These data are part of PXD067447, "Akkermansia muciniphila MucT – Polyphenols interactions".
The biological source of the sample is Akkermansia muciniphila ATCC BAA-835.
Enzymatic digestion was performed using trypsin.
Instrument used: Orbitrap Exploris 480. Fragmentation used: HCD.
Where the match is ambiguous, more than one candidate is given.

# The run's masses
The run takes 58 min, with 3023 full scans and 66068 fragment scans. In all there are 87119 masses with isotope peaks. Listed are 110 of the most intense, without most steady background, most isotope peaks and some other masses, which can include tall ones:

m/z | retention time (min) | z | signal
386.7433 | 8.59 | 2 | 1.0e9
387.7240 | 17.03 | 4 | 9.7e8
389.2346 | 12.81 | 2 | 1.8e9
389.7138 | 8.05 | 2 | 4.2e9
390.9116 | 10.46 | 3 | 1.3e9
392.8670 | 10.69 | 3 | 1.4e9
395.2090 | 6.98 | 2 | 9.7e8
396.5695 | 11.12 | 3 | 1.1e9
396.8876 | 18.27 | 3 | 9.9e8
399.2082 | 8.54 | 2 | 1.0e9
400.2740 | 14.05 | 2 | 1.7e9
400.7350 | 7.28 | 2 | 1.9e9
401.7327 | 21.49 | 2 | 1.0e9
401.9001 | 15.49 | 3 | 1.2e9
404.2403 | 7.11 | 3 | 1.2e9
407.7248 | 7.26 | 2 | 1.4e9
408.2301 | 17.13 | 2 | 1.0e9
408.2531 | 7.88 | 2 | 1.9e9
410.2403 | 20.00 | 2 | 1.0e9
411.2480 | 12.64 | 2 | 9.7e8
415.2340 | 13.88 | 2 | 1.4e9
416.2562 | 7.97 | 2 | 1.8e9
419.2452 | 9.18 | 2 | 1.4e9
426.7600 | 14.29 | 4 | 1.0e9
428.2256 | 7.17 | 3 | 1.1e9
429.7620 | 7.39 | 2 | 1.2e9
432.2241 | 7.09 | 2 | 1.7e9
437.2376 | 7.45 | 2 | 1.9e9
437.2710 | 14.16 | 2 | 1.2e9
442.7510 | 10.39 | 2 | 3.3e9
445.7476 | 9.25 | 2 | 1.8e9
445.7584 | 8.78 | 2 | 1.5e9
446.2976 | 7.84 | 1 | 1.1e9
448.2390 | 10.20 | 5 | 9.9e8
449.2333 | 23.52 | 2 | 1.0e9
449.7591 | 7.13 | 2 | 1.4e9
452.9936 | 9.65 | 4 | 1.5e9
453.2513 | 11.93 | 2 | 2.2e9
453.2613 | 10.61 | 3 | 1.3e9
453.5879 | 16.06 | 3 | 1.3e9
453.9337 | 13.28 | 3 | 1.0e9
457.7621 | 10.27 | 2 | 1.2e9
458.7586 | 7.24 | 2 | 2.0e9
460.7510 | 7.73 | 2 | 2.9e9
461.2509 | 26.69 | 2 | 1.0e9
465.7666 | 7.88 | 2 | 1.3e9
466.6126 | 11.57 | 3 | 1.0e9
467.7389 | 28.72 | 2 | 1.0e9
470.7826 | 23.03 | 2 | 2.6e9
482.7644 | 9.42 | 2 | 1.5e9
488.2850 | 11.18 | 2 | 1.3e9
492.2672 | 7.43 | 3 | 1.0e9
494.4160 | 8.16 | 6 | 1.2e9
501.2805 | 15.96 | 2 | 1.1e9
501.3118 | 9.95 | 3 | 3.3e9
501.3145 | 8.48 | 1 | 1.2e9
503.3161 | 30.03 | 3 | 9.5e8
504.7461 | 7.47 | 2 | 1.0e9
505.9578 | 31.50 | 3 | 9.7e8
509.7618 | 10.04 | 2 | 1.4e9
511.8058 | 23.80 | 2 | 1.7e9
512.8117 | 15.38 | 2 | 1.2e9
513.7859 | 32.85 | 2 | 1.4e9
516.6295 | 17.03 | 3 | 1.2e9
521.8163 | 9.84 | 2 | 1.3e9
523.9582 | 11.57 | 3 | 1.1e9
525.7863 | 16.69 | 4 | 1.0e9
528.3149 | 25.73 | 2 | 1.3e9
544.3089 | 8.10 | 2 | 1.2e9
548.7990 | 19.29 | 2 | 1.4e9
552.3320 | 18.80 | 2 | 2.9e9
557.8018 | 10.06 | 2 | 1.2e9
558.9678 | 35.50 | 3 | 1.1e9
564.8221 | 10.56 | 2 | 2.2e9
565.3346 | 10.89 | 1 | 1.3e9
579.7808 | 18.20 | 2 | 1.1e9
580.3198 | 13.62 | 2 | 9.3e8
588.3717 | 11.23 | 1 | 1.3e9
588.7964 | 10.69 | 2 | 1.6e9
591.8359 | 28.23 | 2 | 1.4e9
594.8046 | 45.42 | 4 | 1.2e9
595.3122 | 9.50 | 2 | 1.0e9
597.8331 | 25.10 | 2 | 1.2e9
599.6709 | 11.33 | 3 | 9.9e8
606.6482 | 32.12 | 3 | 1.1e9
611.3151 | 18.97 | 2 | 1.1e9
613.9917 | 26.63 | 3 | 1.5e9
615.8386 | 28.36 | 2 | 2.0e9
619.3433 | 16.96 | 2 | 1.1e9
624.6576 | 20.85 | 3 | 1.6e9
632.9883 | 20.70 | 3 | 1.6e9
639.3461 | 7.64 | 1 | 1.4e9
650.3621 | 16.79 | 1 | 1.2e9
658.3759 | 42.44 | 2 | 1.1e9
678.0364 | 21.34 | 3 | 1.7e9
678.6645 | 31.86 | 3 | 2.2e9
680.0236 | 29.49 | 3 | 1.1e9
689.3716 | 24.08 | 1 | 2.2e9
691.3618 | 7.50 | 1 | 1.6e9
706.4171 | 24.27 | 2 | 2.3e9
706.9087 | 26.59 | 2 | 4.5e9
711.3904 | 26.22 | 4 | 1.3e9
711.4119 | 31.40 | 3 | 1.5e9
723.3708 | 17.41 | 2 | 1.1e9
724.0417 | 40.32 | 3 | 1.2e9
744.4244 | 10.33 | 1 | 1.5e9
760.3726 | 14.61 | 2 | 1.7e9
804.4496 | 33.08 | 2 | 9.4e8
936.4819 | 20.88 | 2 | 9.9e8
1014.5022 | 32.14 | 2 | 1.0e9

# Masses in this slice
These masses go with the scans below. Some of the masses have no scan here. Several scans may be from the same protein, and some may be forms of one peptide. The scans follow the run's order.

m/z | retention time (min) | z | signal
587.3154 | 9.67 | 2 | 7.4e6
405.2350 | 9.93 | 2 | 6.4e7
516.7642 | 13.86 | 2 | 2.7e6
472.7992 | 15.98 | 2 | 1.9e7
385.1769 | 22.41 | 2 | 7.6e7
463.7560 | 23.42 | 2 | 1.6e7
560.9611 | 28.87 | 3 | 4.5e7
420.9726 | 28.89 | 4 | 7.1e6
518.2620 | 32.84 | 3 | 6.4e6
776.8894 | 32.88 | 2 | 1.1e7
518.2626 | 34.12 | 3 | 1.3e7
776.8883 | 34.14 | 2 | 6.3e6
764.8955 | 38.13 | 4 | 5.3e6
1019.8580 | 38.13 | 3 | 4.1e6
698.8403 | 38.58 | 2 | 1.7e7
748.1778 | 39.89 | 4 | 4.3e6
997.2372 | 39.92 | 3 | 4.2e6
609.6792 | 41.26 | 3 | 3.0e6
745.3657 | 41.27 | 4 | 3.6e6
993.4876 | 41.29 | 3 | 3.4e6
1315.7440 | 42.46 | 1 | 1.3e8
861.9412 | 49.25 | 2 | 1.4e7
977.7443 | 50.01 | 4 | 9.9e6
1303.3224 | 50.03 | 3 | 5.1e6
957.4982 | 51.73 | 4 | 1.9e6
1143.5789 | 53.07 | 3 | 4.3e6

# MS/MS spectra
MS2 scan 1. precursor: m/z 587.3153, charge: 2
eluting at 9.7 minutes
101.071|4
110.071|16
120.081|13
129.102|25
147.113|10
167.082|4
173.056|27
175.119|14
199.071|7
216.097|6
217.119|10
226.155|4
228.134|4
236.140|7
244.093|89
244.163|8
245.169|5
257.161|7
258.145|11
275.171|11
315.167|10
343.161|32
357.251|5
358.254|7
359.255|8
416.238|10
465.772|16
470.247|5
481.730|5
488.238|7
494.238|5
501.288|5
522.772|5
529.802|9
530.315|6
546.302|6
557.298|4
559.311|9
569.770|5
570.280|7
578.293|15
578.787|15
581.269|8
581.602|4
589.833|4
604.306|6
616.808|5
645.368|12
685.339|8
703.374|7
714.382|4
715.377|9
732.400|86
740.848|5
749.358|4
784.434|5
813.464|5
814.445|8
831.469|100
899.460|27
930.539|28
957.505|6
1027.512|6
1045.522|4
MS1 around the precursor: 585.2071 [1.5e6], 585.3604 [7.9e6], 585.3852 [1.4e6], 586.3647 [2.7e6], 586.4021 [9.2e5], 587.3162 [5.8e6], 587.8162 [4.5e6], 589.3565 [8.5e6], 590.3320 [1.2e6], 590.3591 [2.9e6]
Annotated peaks:
immonium Q	101.07
y1-H2O	129.10
y1	147.11
b2	173.06
a3	216.10
internal GAV	228.13
b3	244.09
y2-H2O	257.16
y2-NH3	258.15
y2	275.17
a4	315.17
b4	343.16
y7^2+	416.24
y8^2+	465.77
y9^2+	501.29
y10^2+	529.80
y4	546.30
y5	645.37
y6-NH3	715.38
y6	732.40
b8	784.43
y7-H2O	813.46
y7-NH3	814.45
y7	831.47
b9	899.46
y8	930.54
b10	1027.51
Peptide candidates: {"DGAVVSVRDQK": "99%"}

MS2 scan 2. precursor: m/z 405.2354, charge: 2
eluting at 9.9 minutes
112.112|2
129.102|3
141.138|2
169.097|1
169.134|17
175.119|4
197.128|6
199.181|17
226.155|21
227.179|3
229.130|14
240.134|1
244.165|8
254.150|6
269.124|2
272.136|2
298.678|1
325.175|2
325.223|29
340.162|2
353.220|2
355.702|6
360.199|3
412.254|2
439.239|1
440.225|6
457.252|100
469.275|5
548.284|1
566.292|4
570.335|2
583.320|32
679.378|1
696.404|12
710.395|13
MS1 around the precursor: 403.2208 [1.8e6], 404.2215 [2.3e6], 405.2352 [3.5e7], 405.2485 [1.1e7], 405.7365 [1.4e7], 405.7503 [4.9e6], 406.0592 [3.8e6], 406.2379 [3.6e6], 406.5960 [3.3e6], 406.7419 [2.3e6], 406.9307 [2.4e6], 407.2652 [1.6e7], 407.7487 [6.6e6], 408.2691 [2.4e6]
Annotated peaks: no assignments
Peptide candidates: none found

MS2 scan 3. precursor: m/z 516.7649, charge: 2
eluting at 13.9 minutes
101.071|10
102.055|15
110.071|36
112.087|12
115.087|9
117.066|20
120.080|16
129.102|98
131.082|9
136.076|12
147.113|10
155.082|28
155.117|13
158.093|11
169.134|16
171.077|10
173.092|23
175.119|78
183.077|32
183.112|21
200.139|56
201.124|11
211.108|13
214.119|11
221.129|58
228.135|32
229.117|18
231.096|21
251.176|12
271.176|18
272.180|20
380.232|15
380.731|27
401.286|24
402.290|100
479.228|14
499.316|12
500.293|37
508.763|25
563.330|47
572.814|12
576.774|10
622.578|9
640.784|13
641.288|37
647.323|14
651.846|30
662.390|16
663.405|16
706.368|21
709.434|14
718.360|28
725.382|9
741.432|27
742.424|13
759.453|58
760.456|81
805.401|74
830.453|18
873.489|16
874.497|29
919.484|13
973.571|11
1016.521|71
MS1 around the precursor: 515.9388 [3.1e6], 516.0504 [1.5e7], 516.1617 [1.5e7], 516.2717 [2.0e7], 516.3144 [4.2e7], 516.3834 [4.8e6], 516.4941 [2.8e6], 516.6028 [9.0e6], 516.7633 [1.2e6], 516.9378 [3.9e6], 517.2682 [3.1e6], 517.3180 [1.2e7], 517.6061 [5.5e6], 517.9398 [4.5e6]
Annotated peaks:
immonium H	110.07
immonium R-NH3	112.09
immonium F	120.08
y1-NH3	158.09
y1	175.12
a2	200.14
b2-NH3	211.11
b2	228.14
y5	647.32
y6	718.36
y7	805.40
Peptide candidates: {"NLSASFHTR": "95%"}

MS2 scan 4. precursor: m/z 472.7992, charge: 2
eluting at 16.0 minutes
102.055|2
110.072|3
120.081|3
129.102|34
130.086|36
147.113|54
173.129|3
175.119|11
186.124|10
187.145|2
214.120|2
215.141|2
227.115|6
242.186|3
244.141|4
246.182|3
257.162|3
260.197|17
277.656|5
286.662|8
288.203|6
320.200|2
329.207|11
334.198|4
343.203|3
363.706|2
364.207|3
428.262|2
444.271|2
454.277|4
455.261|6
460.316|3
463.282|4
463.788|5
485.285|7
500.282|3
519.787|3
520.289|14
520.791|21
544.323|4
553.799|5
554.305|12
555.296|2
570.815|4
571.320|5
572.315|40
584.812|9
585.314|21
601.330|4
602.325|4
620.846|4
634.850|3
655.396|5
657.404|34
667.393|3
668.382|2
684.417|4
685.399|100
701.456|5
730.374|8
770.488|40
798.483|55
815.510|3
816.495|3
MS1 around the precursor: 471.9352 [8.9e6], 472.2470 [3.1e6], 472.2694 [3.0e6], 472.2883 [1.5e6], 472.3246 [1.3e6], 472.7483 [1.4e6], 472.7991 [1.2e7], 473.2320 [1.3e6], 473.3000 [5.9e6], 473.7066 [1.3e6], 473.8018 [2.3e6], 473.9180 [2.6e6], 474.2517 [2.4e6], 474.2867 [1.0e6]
Annotated peaks:
y1-H2O	129.10
y1-NH3	130.09
y1	147.11
b2-NH3	227.12
y2-H2O	242.19
b2	244.14
y2	260.20
b5-H2O^2+	277.66
b5^2+	286.66
b6-H2O^2+	334.20
b6^2+	343.20
y4	460.32
p-H2O^2+	463.79
b4	485.29
a5	544.32
b5-H2O	554.31
b5	572.32
a6	657.40
b6-H2O	667.39
b6	685.40
y6	701.46
a7	770.49
b7	798.48
Peptide candidates: {"SRIQSLIK": "99%"}

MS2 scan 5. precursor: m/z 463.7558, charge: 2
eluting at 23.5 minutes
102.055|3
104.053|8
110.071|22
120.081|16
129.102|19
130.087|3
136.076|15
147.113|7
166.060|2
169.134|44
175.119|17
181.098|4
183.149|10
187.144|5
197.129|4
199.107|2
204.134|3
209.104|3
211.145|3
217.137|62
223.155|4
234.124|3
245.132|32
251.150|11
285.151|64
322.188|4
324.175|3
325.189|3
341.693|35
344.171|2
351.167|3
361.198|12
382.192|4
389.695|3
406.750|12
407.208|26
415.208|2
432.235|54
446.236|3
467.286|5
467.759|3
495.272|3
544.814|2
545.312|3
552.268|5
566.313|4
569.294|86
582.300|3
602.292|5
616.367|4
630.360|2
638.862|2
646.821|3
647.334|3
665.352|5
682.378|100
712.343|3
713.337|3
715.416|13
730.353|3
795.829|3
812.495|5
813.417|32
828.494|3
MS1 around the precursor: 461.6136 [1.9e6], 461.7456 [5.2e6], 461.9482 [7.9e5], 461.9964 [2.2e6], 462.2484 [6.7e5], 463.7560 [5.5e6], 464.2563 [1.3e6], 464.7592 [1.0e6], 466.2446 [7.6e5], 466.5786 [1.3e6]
Annotated peaks:
immonium M	104.05
immonium H	110.07
y1	175.12
internal HA	209.10
a2	217.14
internal LH-CO	223.16
b2	245.13
internal LH	251.15
y4^2+	285.15
internal LHA	322.19
y5^2+	341.69
y2-NH3	344.17
y2	361.20
internal MLH	382.19
y3-NH3	415.21
y3	432.24
b4	495.27
y4-NH3	552.27
b5	566.31
y4	569.29
y5-NH3	665.35
y5	682.38
y6	813.42
Peptide candidates: {"LMLHAWR": "99%"}

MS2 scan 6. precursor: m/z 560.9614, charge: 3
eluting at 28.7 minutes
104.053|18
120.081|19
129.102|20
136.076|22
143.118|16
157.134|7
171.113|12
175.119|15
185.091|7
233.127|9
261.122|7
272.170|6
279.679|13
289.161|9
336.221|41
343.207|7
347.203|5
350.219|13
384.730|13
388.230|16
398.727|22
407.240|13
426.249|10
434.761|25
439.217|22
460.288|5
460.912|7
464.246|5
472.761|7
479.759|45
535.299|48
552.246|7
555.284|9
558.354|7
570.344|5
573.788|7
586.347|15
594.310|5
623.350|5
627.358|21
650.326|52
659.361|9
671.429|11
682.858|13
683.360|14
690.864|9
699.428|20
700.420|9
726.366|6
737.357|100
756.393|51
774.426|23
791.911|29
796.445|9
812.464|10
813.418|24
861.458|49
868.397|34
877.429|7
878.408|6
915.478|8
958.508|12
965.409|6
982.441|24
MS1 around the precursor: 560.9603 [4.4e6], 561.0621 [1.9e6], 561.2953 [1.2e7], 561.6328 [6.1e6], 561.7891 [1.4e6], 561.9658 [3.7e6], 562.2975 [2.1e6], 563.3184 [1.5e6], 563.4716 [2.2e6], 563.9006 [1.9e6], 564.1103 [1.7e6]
Annotated peaks:
immonium M	104.05
immonium F	120.08
y1	175.12
y2	289.16
b6^2+	350.22
y3	388.23
b7-NH3^2+	398.73
b7^2+	407.24
b8-NH3^2+	464.25
b8^2+	472.76
y4	535.30
p-NH3^3+	555.28
a5	558.35
b10^2+	573.79
b5	586.35
y5	650.33
b6	699.43
y6	737.36
b7-NH3	796.45
y7	868.40
y8-NH3	965.41
y8	982.44
Peptide candidates: {"KRGPFLNMSDFVNR": "99%"}
Apparently also in the isolation window: YPSFGNLAPR/2 at m/z 561.29, with b2 261.12, y2 272.17, y3 343.21, b5 552.25, y6 627.36, y7 774.43, y8 861.46, y9 958.51

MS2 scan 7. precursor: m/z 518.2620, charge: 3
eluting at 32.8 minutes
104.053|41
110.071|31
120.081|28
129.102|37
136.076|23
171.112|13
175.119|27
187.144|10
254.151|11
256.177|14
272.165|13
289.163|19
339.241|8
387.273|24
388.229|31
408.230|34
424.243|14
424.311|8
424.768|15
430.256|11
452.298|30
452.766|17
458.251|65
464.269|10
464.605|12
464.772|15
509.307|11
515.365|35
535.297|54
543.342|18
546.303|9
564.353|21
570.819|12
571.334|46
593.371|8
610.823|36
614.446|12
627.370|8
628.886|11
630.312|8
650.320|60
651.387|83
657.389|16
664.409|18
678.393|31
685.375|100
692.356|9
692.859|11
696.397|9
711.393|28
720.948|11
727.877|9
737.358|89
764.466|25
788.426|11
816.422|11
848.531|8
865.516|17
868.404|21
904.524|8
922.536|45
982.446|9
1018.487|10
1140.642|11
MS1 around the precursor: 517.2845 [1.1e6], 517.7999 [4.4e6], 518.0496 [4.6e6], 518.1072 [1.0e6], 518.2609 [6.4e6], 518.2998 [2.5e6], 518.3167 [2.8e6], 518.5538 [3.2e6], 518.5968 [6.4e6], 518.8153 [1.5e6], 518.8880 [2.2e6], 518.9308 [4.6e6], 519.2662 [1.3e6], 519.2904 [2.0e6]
Relative to scan 6, the neutral mass is about 128.10 Da lighter. The peaks in common include scan 6's y1, y2, y3, y4, y5, y6, y7 and y8. Moved by the same mass: scan 6's b5 to 458.25 (b4 here), b6 to 571.33 (b5 here).
Annotated peaks:
immonium M	104.05
immonium F	120.08
y1	175.12
y2	289.16
y3	388.23
a4	430.26
b4	458.25
y4	535.30
a5	543.34
b5	571.33
y5	650.32
b6	685.38
y6	737.36
a7	788.43
b7	816.42
y7	868.40
y8	982.45
b9	1018.49
Peptide candidates: {"RGPFLNMSDFVNR": "99%"}
Apparently also in the isolation window: RVPVPEHIYEYAVKLVR/4 at m/z 517.80, with b2 256.18, y3 387.27, b4 452.30, y4 515.37, b6 678.39, y7 848.53, y9 1140.64

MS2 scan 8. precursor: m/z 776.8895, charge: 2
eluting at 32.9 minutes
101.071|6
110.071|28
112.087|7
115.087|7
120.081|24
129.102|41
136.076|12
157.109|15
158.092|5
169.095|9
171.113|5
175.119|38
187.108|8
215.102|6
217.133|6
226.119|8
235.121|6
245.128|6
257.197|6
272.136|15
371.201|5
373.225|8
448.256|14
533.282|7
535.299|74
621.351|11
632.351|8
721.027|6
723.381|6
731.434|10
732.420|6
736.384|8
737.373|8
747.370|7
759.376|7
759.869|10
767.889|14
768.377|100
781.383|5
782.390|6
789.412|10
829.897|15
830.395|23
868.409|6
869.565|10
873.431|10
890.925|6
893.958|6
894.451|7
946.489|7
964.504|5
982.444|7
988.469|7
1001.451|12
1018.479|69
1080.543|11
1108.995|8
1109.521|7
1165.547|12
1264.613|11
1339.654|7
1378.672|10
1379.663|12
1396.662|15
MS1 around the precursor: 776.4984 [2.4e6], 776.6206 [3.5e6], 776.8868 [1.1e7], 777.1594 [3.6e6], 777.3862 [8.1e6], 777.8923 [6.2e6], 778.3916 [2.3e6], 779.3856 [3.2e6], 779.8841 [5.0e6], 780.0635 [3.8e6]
The same neutral mass as scan 7, in a different charge state and at about the same time. Shared peaks include that scan's b9, y1, y4, y7 and y8.
Annotated peaks:
immonium R-NH3	112.09
immonium F	120.08
y1-H2O	157.11
y1-NH3	158.09
y1	175.12
internal PF-CO	217.13
internal PF	245.13
y2-NH3	272.14
y3-NH3	371.20
y4	535.30
p-H2O^2+	767.89
p-NH3^2+	768.38
y7	868.41
y8	982.44
b9-NH3	1001.45
b9	1018.48
b10	1165.55
b11	1264.61
y11	1339.65
b12	1378.67
y12	1396.66
Peptide candidates: {"RGPFLNMSDFVNR": "99%"}

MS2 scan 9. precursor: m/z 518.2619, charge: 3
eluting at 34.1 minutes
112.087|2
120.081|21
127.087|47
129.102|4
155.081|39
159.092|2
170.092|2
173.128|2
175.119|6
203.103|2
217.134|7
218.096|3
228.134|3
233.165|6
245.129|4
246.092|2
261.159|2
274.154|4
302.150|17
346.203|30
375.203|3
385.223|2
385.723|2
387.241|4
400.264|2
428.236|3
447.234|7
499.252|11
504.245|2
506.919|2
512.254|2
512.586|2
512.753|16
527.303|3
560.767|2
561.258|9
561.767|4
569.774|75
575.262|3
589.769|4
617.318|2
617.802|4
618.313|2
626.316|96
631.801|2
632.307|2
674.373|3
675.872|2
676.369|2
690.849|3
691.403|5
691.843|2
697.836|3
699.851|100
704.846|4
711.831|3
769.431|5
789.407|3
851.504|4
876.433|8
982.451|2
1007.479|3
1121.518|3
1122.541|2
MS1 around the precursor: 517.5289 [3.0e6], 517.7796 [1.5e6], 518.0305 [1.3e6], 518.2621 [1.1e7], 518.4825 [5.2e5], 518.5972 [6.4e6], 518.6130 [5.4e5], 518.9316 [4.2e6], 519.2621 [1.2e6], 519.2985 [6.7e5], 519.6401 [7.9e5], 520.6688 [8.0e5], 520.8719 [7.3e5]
Annotated peaks:
immonium R-NH3	112.09
immonium F	120.08
a2	127.09
b2	155.08
y1	175.12
internal PF-CO	217.13
internal NM-CO	218.10
internal LN	228.13
internal FL-CO	233.17
internal PF	245.13
internal NM	246.09
internal FL	261.16
a3	274.15
b3	302.15
y5^2+	346.20
internal FLN	375.20
y3-NH3	428.24
y7^2+	447.23
y12^3+	499.25
y8-NH3^2+	504.25
p-H2O^3+	512.25
p-NH3^3+	512.59
y8^2+	512.75
y4-NH3	527.30
y9-H2O^2+	560.77
y9-NH3^2+	561.26
y9^2+	569.77
y10-NH3^2+	617.80
y10^2+	626.32
y5-NH3	674.37
y11-H2O^2+	690.85
y5	691.40
y11^2+	699.85
y6-NH3	789.41
y7-NH3	876.43
y8-NH3	1007.48
y9-NH3	1121.52
Peptide candidates: {"GPFLNMSDFVNRR": "99%"}

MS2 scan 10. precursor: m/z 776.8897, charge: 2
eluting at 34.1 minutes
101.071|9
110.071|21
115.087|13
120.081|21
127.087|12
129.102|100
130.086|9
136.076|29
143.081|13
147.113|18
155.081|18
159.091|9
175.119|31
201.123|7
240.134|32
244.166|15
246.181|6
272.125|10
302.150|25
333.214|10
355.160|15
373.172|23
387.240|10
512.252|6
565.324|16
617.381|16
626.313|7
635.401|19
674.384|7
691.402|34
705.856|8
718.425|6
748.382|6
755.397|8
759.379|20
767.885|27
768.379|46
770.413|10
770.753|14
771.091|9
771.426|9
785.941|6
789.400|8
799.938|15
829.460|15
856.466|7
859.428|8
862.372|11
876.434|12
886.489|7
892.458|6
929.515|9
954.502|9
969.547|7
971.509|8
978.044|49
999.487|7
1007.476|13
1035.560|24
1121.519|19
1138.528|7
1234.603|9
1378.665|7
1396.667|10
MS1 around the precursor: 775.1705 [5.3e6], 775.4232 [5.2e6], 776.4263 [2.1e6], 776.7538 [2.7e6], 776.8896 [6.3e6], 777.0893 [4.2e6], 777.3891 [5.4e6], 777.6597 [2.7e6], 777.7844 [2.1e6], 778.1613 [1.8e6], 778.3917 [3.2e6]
The same neutral mass as scan 9, in a different charge state and at about the same time. Recurring here: scan 9's b2, b3, y1, y5 and y10^2+.
Annotated peaks:
immonium F	120.08
a2	127.09
b2	155.08
y1	175.12
b3	302.15
b5-NH3	512.25
y10^2+	626.31
y5-NH3	674.38
y5	691.40
y12^2+	748.38
p-H2O^2+	767.89
p-NH3^2+	768.38
y6-NH3	789.40
b8	862.37
y7-NH3	876.43
y8-NH3	1007.48
y9-NH3	1121.52
y9	1138.53
y10-NH3	1234.60
b12	1378.67
Peptide candidates: {"GPFLNMSDFVNRR": "99%"}

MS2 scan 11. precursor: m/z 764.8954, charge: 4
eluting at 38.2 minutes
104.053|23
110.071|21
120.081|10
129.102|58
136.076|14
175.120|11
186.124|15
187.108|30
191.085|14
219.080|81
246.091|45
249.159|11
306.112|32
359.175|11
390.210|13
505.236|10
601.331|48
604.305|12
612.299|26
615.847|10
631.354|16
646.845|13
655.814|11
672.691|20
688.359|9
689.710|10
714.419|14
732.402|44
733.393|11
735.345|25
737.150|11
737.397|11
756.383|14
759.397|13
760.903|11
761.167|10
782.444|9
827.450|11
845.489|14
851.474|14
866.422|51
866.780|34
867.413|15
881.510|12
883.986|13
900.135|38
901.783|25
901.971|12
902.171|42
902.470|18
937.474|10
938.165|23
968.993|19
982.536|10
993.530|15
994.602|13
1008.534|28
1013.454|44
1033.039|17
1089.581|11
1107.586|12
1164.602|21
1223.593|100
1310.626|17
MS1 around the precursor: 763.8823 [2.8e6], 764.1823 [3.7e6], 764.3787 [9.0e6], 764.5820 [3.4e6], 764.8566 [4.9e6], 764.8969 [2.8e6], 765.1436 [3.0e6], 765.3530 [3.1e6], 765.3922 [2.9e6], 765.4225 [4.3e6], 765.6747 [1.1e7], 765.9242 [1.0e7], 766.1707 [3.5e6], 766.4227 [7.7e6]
Annotated peaks:
immonium M	104.05
immonium H	110.07
immonium Y	136.08
y1	175.12
b2	246.09
b3	359.18
y5	601.33
y6	714.42
y19^3+	732.40
y7	851.47
y24^3+	900.14
y19-NH3^2+	1089.58
Peptide candidates: {"MNLTTDDADGKIRLDQYLAAHLPELSR": "90%"}

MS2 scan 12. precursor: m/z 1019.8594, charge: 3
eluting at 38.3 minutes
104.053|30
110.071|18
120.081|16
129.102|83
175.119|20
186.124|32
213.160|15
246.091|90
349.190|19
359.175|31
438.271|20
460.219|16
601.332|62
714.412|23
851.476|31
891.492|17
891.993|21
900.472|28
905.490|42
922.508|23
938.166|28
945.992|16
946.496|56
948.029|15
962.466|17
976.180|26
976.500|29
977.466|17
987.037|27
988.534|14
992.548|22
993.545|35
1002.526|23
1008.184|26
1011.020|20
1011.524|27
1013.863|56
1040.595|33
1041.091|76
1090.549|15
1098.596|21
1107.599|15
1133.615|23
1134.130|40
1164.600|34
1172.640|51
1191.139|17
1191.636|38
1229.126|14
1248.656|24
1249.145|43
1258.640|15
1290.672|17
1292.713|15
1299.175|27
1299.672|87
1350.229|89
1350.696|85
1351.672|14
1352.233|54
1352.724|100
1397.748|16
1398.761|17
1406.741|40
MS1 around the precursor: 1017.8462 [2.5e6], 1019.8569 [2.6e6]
Annotated peaks:
immonium M	104.05
immonium H	110.07
y1	175.12
b2	246.09
b3	359.18
b4	460.22
y5	601.33
y6	714.41
y7	851.48
y15^2+	891.49
y15^2+ isotope	891.99
y8-NH3	905.49
y8	922.51
y16^2+	948.03
y9	993.55
p-NH3^3+	1013.86
y18^2+	1040.60
y18^2+ isotope	1041.09
y20^2+	1133.62
y21^2+	1191.14
y21^2+ isotope	1191.64
y22^2+	1248.66
y23-NH3^2+	1290.67
y23^2+	1299.18
y23^2+ isotope	1299.67
y12	1397.75
y12 isotope	1398.76
Peptide candidates: {"MNLTTDDADGKIRLDQYLAAHLPELSR at M+1": "98%"}

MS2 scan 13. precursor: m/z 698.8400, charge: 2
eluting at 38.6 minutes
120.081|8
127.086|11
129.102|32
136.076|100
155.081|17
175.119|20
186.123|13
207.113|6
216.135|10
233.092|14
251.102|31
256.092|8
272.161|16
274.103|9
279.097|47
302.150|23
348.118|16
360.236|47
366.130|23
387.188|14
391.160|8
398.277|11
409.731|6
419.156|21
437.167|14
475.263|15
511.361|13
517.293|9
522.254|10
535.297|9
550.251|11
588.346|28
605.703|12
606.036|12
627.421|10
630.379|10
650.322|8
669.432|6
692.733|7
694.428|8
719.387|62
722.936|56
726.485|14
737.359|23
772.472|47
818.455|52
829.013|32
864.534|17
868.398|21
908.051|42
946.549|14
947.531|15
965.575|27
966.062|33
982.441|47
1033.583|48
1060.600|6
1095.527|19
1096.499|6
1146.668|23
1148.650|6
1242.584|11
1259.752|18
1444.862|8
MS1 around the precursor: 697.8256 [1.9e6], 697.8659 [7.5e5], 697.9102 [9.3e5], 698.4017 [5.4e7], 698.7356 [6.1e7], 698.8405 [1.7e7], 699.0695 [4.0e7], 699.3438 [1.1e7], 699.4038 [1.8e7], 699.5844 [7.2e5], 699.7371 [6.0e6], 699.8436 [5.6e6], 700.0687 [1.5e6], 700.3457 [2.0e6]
Relative to scan 9, the neutral mass is about 156.10 Da lighter. Recurring here: scan 9's b2, b3 and y1. Shifted by that mass: scan 9's y5 to 535.30 (y4 here).
Annotated peaks:
immonium F	120.08
a2	127.09
b2	155.08
y1	175.12
b3	302.15
y4	535.30
y5	650.32
y6	737.36
y7	868.40
y8	982.44
y9	1095.53
y10	1242.58
Peptide candidates: {"GPFLNMSDFVNR": "99%"}
Apparently also in the isolation window: YDSALVGKLISKVMLDGKR/3 at m/z 698.40, with b2 279.10, y3 360.24, b3 366.13, b4 437.17, y4 475.26, b5 550.25, y5 588.35, y6 719.39, y7 818.46, y8 946.55, y9 1033.58, b10 1060.60, y10 1146.67, y11 1259.75, y13 1444.86

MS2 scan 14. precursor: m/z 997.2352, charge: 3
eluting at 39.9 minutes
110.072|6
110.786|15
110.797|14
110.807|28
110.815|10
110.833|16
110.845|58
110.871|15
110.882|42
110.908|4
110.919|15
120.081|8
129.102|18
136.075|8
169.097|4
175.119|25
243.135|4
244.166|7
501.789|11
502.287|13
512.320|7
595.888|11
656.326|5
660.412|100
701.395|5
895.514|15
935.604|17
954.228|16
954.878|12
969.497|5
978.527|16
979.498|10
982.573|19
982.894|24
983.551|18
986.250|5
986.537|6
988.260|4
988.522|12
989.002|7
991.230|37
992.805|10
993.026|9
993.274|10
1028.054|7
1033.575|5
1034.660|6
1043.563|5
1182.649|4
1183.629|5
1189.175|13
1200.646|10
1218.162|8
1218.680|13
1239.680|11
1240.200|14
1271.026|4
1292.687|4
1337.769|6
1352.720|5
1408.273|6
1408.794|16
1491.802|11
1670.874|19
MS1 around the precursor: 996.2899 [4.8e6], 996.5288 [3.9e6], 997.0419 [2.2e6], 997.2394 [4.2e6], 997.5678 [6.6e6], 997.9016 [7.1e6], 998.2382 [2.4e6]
Annotated peaks:
immonium F	120.08
y1	175.12
b2	243.14
b4	512.32
y11^2+	595.89
y12^2+	660.41
y17^2+	895.51
y9	935.60
b17-H2O^2+	969.50
b17^2+	978.53
p-H2O^3+	991.23
b18^2+	1028.05
y19^2+	1033.58
y10	1034.66
b21^2+	1182.65
b10-NH3	1183.63
y22^2+	1189.18
b10	1200.65
b22^2+	1218.16
y23^2+	1239.68
b26^2+	1408.27
b15	1670.87
Peptide candidates: {"ELLRTPTLFELQGGDERVPVIAPAVIR": "90%"}

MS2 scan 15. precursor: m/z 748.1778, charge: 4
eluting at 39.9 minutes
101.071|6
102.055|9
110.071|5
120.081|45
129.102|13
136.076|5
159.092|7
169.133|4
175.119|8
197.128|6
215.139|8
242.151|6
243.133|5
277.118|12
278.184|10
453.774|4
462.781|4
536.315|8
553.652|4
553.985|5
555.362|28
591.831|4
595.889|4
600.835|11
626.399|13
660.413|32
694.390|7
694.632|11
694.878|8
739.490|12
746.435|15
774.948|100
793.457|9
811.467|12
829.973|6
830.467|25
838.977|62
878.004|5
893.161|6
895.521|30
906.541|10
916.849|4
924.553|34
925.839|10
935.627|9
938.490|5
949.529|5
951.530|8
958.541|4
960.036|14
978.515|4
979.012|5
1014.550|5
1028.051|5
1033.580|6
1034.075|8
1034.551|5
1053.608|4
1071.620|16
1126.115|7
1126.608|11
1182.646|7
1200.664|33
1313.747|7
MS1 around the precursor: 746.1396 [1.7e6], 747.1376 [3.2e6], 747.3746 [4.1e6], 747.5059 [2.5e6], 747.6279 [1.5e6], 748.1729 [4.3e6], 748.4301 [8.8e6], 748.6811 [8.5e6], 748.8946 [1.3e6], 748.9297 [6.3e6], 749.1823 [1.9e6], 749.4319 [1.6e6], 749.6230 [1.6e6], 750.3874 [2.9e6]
The same neutral mass as scan 14, in a different charge state and at about the same time. The peaks in common include scan 14's b17^2+, b18^2+, b21^2+, y1, y11^2+, y12^2+, y17^2+ and y19^2+.
Annotated peaks:
immonium Q	101.07
a1	102.06
immonium F	120.08
internal VP-CO	169.13
y1	175.12
internal VP	197.13
a2	215.14
internal LQ	242.15
b2	243.13
internal FE	277.12
y5^2+	278.18
b8-H2O^2+	453.77
b8^2+	462.78
b9^2+	536.32
y5	555.36
b10-H2O^2+	591.83
y11^2+	595.89
b10^2+	600.84
y6	626.40
y12^2+	660.41
y7	739.49
y14^2+	746.44
y15^2+	774.95
b7-H2O	793.46
b7	811.47
y16-H2O^2+	829.97
y16-NH3^2+	830.47
y16^2+	838.98
y17^2+	895.52
b8-H2O	906.54
b8	924.55
y18-NH3^2+	951.53
y18^2+	960.04
b17^2+	978.52
b17^2+ isotope	979.01
b18^2+	1028.05
y19^2+	1033.58
y19^2+ isotope	1034.08
b9-H2O	1053.61
b9	1071.62
b20^2+	1126.12
b20^2+ isotope	1126.61
b21^2+	1182.65
b10	1200.66
b11	1313.75
Peptide candidates: {"ELLRTPTLFELQGGDERVPVIAPAVIR": "99%"}

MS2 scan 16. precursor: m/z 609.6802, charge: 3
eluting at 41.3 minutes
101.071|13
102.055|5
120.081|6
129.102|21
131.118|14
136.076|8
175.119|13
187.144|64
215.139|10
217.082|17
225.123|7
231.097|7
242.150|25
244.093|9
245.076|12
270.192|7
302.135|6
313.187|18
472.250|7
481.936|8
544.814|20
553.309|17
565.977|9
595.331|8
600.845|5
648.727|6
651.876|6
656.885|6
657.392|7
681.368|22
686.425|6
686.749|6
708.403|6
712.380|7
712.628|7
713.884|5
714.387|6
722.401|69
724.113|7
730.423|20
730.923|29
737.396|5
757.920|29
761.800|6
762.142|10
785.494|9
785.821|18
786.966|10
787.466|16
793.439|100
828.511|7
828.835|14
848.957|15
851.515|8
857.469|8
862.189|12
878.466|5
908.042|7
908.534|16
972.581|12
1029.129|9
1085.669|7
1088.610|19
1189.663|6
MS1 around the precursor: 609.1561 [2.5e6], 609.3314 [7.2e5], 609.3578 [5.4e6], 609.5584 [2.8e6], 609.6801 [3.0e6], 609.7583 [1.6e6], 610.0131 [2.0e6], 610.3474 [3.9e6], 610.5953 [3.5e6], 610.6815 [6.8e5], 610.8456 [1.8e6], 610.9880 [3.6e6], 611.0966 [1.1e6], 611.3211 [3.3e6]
Annotated peaks:
immonium Q	101.07
immonium E	102.06
immonium F	120.08
y1	175.12
b2-NH3	225.12
b2	242.15
b3	313.19
y10-NH3^2+	600.85
y12-NH3^2+	713.88
y12-NH3^2+ isotope	714.39
y12^2+	722.40
y13^2+	757.92
y14^2+	793.44
y15-NH3^2+	848.96
y15^2+	857.47
Peptide candidates: {"IQAAPEEFGEVVRLLR": "90%"}
Apparently also in the isolation window: RIPADQVDQLLTPIFDREAIK/4 at m/z 610.34, with b2 270.19, b5 553.31, b6 681.37, y9 1088.61, y10 1189.66

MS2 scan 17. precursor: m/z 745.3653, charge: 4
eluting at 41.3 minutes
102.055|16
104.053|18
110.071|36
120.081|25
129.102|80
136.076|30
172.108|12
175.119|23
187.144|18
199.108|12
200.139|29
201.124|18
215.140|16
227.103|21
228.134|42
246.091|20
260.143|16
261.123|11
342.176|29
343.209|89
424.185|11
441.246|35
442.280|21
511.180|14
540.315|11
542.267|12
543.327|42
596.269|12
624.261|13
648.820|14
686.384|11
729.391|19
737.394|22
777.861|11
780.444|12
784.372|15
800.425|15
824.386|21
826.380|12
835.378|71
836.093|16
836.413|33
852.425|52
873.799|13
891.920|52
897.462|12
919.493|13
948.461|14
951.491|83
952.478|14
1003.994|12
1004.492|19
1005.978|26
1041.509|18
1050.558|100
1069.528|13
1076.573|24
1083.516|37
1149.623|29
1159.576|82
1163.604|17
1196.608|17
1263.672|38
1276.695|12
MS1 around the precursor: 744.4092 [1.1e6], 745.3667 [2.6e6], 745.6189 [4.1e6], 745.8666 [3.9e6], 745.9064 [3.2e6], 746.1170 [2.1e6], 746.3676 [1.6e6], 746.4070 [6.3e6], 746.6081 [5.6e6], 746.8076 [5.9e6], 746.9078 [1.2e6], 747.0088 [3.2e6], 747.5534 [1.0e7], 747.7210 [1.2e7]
Annotated peaks:
immonium E	102.06
immonium M	104.05
immonium H	110.07
immonium F	120.08
immonium Y	136.08
y3^2+	172.11
y1	175.12
internal TL-CO	187.14
internal TV	201.12
internal TL	215.14
b2	260.14
internal PY	261.12
y3	343.21
internal PYY	424.19
y4	442.28
internal DEEH	511.18
b9^2+	542.27
y5	543.33
y12^2+	648.82
y7	729.39
y14^2+	777.86
b6	784.37
y8	800.43
y15-H2O^2+	826.38
y15^2+	835.38
y16^2+	891.92
b7	897.46
y17^2+	948.46
y18^2+	1005.98
y19^2+	1041.51
b9	1083.52
y11	1159.58
b10	1196.61
Peptide candidates: {"MKPYYTLADLLDEEHPFDAGETVPAR": "99%"}
Apparently also in the isolation window: NLNVVVDFVSASAR/2 at m/z 745.90, with b2 228.13, b3 342.18, b4 441.25, b5 540.32, y7 737.39, y8 852.43, y9 951.49, y10 1050.56, y11 1149.62, y12 1263.67

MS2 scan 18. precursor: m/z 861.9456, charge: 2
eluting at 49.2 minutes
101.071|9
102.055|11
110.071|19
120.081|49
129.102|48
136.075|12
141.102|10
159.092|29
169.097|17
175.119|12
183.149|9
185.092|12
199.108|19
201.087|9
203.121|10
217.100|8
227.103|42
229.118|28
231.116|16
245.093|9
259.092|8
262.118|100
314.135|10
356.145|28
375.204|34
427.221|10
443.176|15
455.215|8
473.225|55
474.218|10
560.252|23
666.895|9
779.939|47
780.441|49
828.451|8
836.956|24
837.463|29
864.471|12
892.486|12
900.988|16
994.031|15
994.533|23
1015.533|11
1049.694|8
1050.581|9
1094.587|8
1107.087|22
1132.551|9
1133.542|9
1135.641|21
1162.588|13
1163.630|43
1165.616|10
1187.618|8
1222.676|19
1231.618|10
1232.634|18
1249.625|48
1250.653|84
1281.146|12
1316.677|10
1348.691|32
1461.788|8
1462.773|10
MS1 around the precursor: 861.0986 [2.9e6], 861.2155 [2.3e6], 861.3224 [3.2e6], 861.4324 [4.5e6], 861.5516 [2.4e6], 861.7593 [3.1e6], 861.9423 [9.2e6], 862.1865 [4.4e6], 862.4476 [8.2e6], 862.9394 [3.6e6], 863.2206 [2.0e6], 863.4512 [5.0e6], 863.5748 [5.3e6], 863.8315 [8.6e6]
Annotated peaks:
immonium E	102.06
immonium F	120.08
immonium W	159.09
internal SP	185.09
internal PE-CO	199.11
internal PE	227.10
y2-H2O	229.12
b2-NH3	245.09
internal EE	259.09
b2	262.12
internal SPE	314.14
internal PEE	356.15
b3	375.20
internal LSPE	427.22
internal SPEE	443.18
y4-H2O	455.22
y4	473.23
y5	560.25
b7	864.47
y8	1015.53
a9	1135.64
y9	1162.59
b9	1163.63
a10	1222.68
y10-H2O	1231.62
y10	1249.63
b10	1250.65
y11	1348.69
y12	1461.79
Peptide candidates: {"FNIVSFRWLSPEEV": "99%"}

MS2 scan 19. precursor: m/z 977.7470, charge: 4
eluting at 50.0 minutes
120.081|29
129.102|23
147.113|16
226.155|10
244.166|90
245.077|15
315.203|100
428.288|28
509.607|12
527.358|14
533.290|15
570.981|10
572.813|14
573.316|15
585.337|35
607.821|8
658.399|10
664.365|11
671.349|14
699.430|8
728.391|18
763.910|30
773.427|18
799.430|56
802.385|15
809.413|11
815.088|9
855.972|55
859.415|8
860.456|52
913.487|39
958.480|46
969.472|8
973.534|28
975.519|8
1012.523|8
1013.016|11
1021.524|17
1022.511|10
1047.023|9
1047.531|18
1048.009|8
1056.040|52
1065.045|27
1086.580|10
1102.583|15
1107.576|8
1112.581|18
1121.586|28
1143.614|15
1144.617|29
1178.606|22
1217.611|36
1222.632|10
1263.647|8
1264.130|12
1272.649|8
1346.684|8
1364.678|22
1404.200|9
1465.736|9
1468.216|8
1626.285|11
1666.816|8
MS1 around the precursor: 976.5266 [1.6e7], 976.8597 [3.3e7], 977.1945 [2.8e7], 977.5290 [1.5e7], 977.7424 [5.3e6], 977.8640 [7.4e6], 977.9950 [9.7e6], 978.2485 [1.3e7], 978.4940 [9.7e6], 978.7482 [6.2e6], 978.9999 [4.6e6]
Annotated peaks:
immonium F	120.08
y1-H2O	129.10
y1	147.11
y2-H2O	226.16
y2	244.17
internal DE	245.08
y3	315.20
y4	428.29
b15^3+	509.61
y5	527.36
b16^3+	533.29
b17^3+	570.98
b12^2+	607.82
y6	658.40
b13^2+	664.37
b6	671.35
b14^2+	728.39
b15^2+	763.91
y7	773.43
b16^2+	799.43
b7	802.39
b24^3+	815.09
b17^2+	855.97
b8	859.42
y8	860.46
b18^2+	913.49
b9	958.48
y9	973.53
b20-H2O^2+	1012.52
b20-NH3^2+	1013.02
b20^2+	1021.52
b21-H2O^2+	1056.04
b21^2+	1065.05
b10	1086.58
y10	1102.58
b22-H2O^2+	1112.58
b22^2+	1121.59
b11	1143.61
b23^2+	1178.61
y11	1217.61
b25-H2O^2+	1263.65
b25-NH3^2+	1264.13
b25^2+	1272.65
y12-H2O	1346.68
y12	1364.68
y13	1465.74
b28^2+	1468.22
y15	1666.82
Peptide candidates: {"RLQSGEMGVKGALQAAIDESSINSTFDELSDMVIAPK": "99%"}

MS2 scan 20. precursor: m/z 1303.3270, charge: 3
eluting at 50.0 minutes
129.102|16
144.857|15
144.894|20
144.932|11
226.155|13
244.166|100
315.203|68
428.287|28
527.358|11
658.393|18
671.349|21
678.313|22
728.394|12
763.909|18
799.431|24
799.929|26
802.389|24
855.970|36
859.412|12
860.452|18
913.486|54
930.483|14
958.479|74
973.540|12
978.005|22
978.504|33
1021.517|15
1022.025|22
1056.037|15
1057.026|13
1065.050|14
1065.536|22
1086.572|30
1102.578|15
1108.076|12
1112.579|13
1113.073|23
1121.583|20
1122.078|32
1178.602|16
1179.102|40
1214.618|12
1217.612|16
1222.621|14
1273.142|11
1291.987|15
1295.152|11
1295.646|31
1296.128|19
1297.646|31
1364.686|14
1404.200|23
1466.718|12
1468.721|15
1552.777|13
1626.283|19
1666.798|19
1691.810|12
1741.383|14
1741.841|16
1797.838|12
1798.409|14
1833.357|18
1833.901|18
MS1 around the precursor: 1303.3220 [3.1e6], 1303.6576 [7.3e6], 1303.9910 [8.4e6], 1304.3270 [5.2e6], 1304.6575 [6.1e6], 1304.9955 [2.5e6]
Same neutral mass as scan 19, at another charge and at about the same time. Shared peaks include scan 19's y5, y6, y8, y9, y10, y11, y12 and y15.
Annotated peaks:
y1-H2O	129.10
y2-H2O	226.16
y2	244.17
y3	315.20
y4	428.29
y5	527.36
y6	658.39
b6	671.35
b14^2+	728.39
b15^2+	763.91
b16^2+	799.43
b16^2+ isotope	799.93
b7	802.39
b17^2+	855.97
b8	859.41
y8	860.45
b18^2+	913.49
a9	930.48
b9	958.48
y9	973.54
b19^2+	978.01
b19^2+ isotope	978.50
b20^2+	1021.52
b20^2+ isotope	1022.03
b21-H2O^2+	1056.04
b21^2+	1065.05
b10	1086.57
y10	1102.58
b22-H2O^2+	1112.58
b22-NH3^2+	1113.07
b22^2+	1121.58
b22^2+ isotope	1122.08
b23^2+	1178.60
b23^2+ isotope	1179.10
b12	1214.62
y11	1217.61
p-NH3^3+	1297.65
y12	1364.69
y28-H2O^2+	1466.72
y14	1552.78
y15	1666.80
Peptide candidates: {"RLQSGEMGVKGALQAAIDESSINSTFDELSDMVIAPK": "99%"}

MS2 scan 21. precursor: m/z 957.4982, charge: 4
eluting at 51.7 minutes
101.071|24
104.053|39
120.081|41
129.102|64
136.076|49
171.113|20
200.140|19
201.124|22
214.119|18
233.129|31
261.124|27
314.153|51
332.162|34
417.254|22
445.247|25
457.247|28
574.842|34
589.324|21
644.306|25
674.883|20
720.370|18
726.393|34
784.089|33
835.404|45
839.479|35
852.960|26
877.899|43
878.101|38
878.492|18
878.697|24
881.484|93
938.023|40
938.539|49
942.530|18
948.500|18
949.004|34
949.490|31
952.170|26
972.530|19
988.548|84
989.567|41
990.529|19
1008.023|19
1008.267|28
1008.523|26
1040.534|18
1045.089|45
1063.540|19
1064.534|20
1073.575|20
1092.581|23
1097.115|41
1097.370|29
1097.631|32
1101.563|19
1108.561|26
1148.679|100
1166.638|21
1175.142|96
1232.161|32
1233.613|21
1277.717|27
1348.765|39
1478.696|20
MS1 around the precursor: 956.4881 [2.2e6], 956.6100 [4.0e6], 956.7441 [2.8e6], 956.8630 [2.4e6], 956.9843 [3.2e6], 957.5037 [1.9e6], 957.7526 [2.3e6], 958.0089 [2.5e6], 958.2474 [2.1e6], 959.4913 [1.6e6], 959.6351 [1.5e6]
Annotated peaks:
immonium Q	101.07
immonium M	104.05
immonium F	120.08
y1-H2O	129.10
immonium Y	136.08
internal IG	171.11
b2	201.12
internal PY-CO	233.13
internal PY	261.12
b3-H2O	314.15
b3	332.16
a4	417.25
b4	445.25
y11^2+	574.84
y6	589.32
internal PMTSLN	644.31
y13^2+	674.88
b6	720.37
y7	726.39
b7	835.40
y8	839.48
y16^2+	852.96
y17^2+	881.48
y18^2+	938.02
y9	938.54
y19^2+	988.55
y20^2+	1045.09
y11	1148.68
y22-NH3^2+	1166.64
y22^2+	1175.14
y23^2+	1232.16
y12	1277.72
y13	1348.77
b13	1478.70
Peptide candidates: {"ISMIFQDPMTSLNPYLTIGEQVAEPLVIHEGAGKK": "99%"}

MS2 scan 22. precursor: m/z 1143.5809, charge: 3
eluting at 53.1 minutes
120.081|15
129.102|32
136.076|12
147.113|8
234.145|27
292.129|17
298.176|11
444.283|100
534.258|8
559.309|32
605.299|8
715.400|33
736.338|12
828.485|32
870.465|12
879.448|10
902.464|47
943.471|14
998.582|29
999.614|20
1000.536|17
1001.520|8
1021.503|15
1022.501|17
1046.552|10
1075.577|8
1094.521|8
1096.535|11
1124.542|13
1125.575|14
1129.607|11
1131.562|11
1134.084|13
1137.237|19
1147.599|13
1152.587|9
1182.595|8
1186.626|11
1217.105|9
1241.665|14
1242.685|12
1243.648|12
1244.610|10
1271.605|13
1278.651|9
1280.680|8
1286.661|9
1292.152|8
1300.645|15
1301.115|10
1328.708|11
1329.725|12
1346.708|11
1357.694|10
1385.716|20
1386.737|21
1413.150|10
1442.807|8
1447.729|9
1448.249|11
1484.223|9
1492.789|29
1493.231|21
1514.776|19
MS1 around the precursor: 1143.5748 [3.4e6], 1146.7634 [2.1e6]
Annotated peaks: no assignments
Peptide candidates: unassigned

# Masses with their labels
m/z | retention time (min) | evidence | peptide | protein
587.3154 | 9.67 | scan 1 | DGAVVSVRDQK | ErfK/YbiS/YcfS/YnhG family protein (B2UMM7)
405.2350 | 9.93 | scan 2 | unknown | -
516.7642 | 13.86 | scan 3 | NLSASFHTR | Oligopeptide/dipeptide ABC transporter, ATPase subunit (B2UMV6)
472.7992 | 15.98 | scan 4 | SRIQSLIK | Pseudouridine synthase (B2UL66)
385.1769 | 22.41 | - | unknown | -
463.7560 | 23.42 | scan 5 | LMLHAWR | Pseudouridine synthase (B2UL66)
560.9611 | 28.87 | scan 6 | KRGPFLNMSDFVNR | Verru_Chthon cassette protein A (B2ULX2)
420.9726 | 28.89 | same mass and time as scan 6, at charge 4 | KRGPFLNMSDFVNR | Verru_Chthon cassette protein A (B2ULX2)
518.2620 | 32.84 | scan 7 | RGPFLNMSDFVNR | Verru_Chthon cassette protein A (B2ULX2)
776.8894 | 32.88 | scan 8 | RGPFLNMSDFVNR | Verru_Chthon cassette protein A (B2ULX2)
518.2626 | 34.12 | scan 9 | GPFLNMSDFVNRR | Verru_Chthon cassette protein A (B2ULX2)
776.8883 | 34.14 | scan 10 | GPFLNMSDFVNRR | Verru_Chthon cassette protein A (B2ULX2)
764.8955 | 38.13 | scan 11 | MNLTTDDADGKIRLDQYLAAHLPELSR | Pseudouridine synthase (B2UL66)
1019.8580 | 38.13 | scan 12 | MNLTTDDADGKIRLDQYLAAHLPELSR at M+1 | Pseudouridine synthase (B2UL66)
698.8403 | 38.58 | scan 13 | GPFLNMSDFVNR | Verru_Chthon cassette protein A (B2ULX2)
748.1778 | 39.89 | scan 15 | ELLRTPTLFELQGGDERVPVIAPAVIR | Uncharacterized protein (B2UN49)
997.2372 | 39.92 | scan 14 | ELLRTPTLFELQGGDERVPVIAPAVIR | Uncharacterized protein (B2UN49)
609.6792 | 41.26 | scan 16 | IQAAPEEFGEVVRLLR | aroE
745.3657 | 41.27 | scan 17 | MKPYYTLADLLDEEHPFDAGETVPAR | aroE
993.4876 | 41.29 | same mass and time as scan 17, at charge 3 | MKPYYTLADLLDEEHPFDAGETVPAR | aroE
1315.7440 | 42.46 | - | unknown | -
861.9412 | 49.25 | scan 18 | FNIVSFRWLSPEEV | Verru_Chthon cassette protein A (B2ULX2)
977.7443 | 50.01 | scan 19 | RLQSGEMGVKGALQAAIDESSINSTFDELSDMVIAPK | Verru_Chthon cassette protein A (B2ULX2)
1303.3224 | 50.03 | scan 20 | RLQSGEMGVKGALQAAIDESSINSTFDELSDMVIAPK | Verru_Chthon cassette protein A (B2ULX2)
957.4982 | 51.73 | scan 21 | ISMIFQDPMTSLNPYLTIGEQVAEPLVIHEGAGKK | Oligopeptide/dipeptide ABC transporter, ATPase subunit (B2UMV6)
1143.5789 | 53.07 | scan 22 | unknown | -

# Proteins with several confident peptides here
- Scans 3 and 21: 2 peptides of Oligopeptide/dipeptide ABC transporter, ATPase subunit (Amuc_0320, B2UMV6). These scans cover residues 6-14 and 90-124 of its 322 residues.
- Scans 4, 5, 11 and 12: 3 peptides of Pseudouridine synthase (Amuc_0008, B2UL66). These scans cover residues 1-35 and 267-273 of its 323 residues.
- Scans 6, 7, 8, 9, 10, 13, 18, 19 and 20: 6 peptides of Verru_Chthon cassette protein A (Amuc_0172, B2ULX2). These scans cover residues 1127-1177 and 1286-1299 of its 1299 residues.
- Scans 16 and 17: 2 peptides of Shikimate dehydrogenase (NADP(+)) (aroE, B2UNR8). These scans cover residues 1-26 and 59-74 of its 310 residues.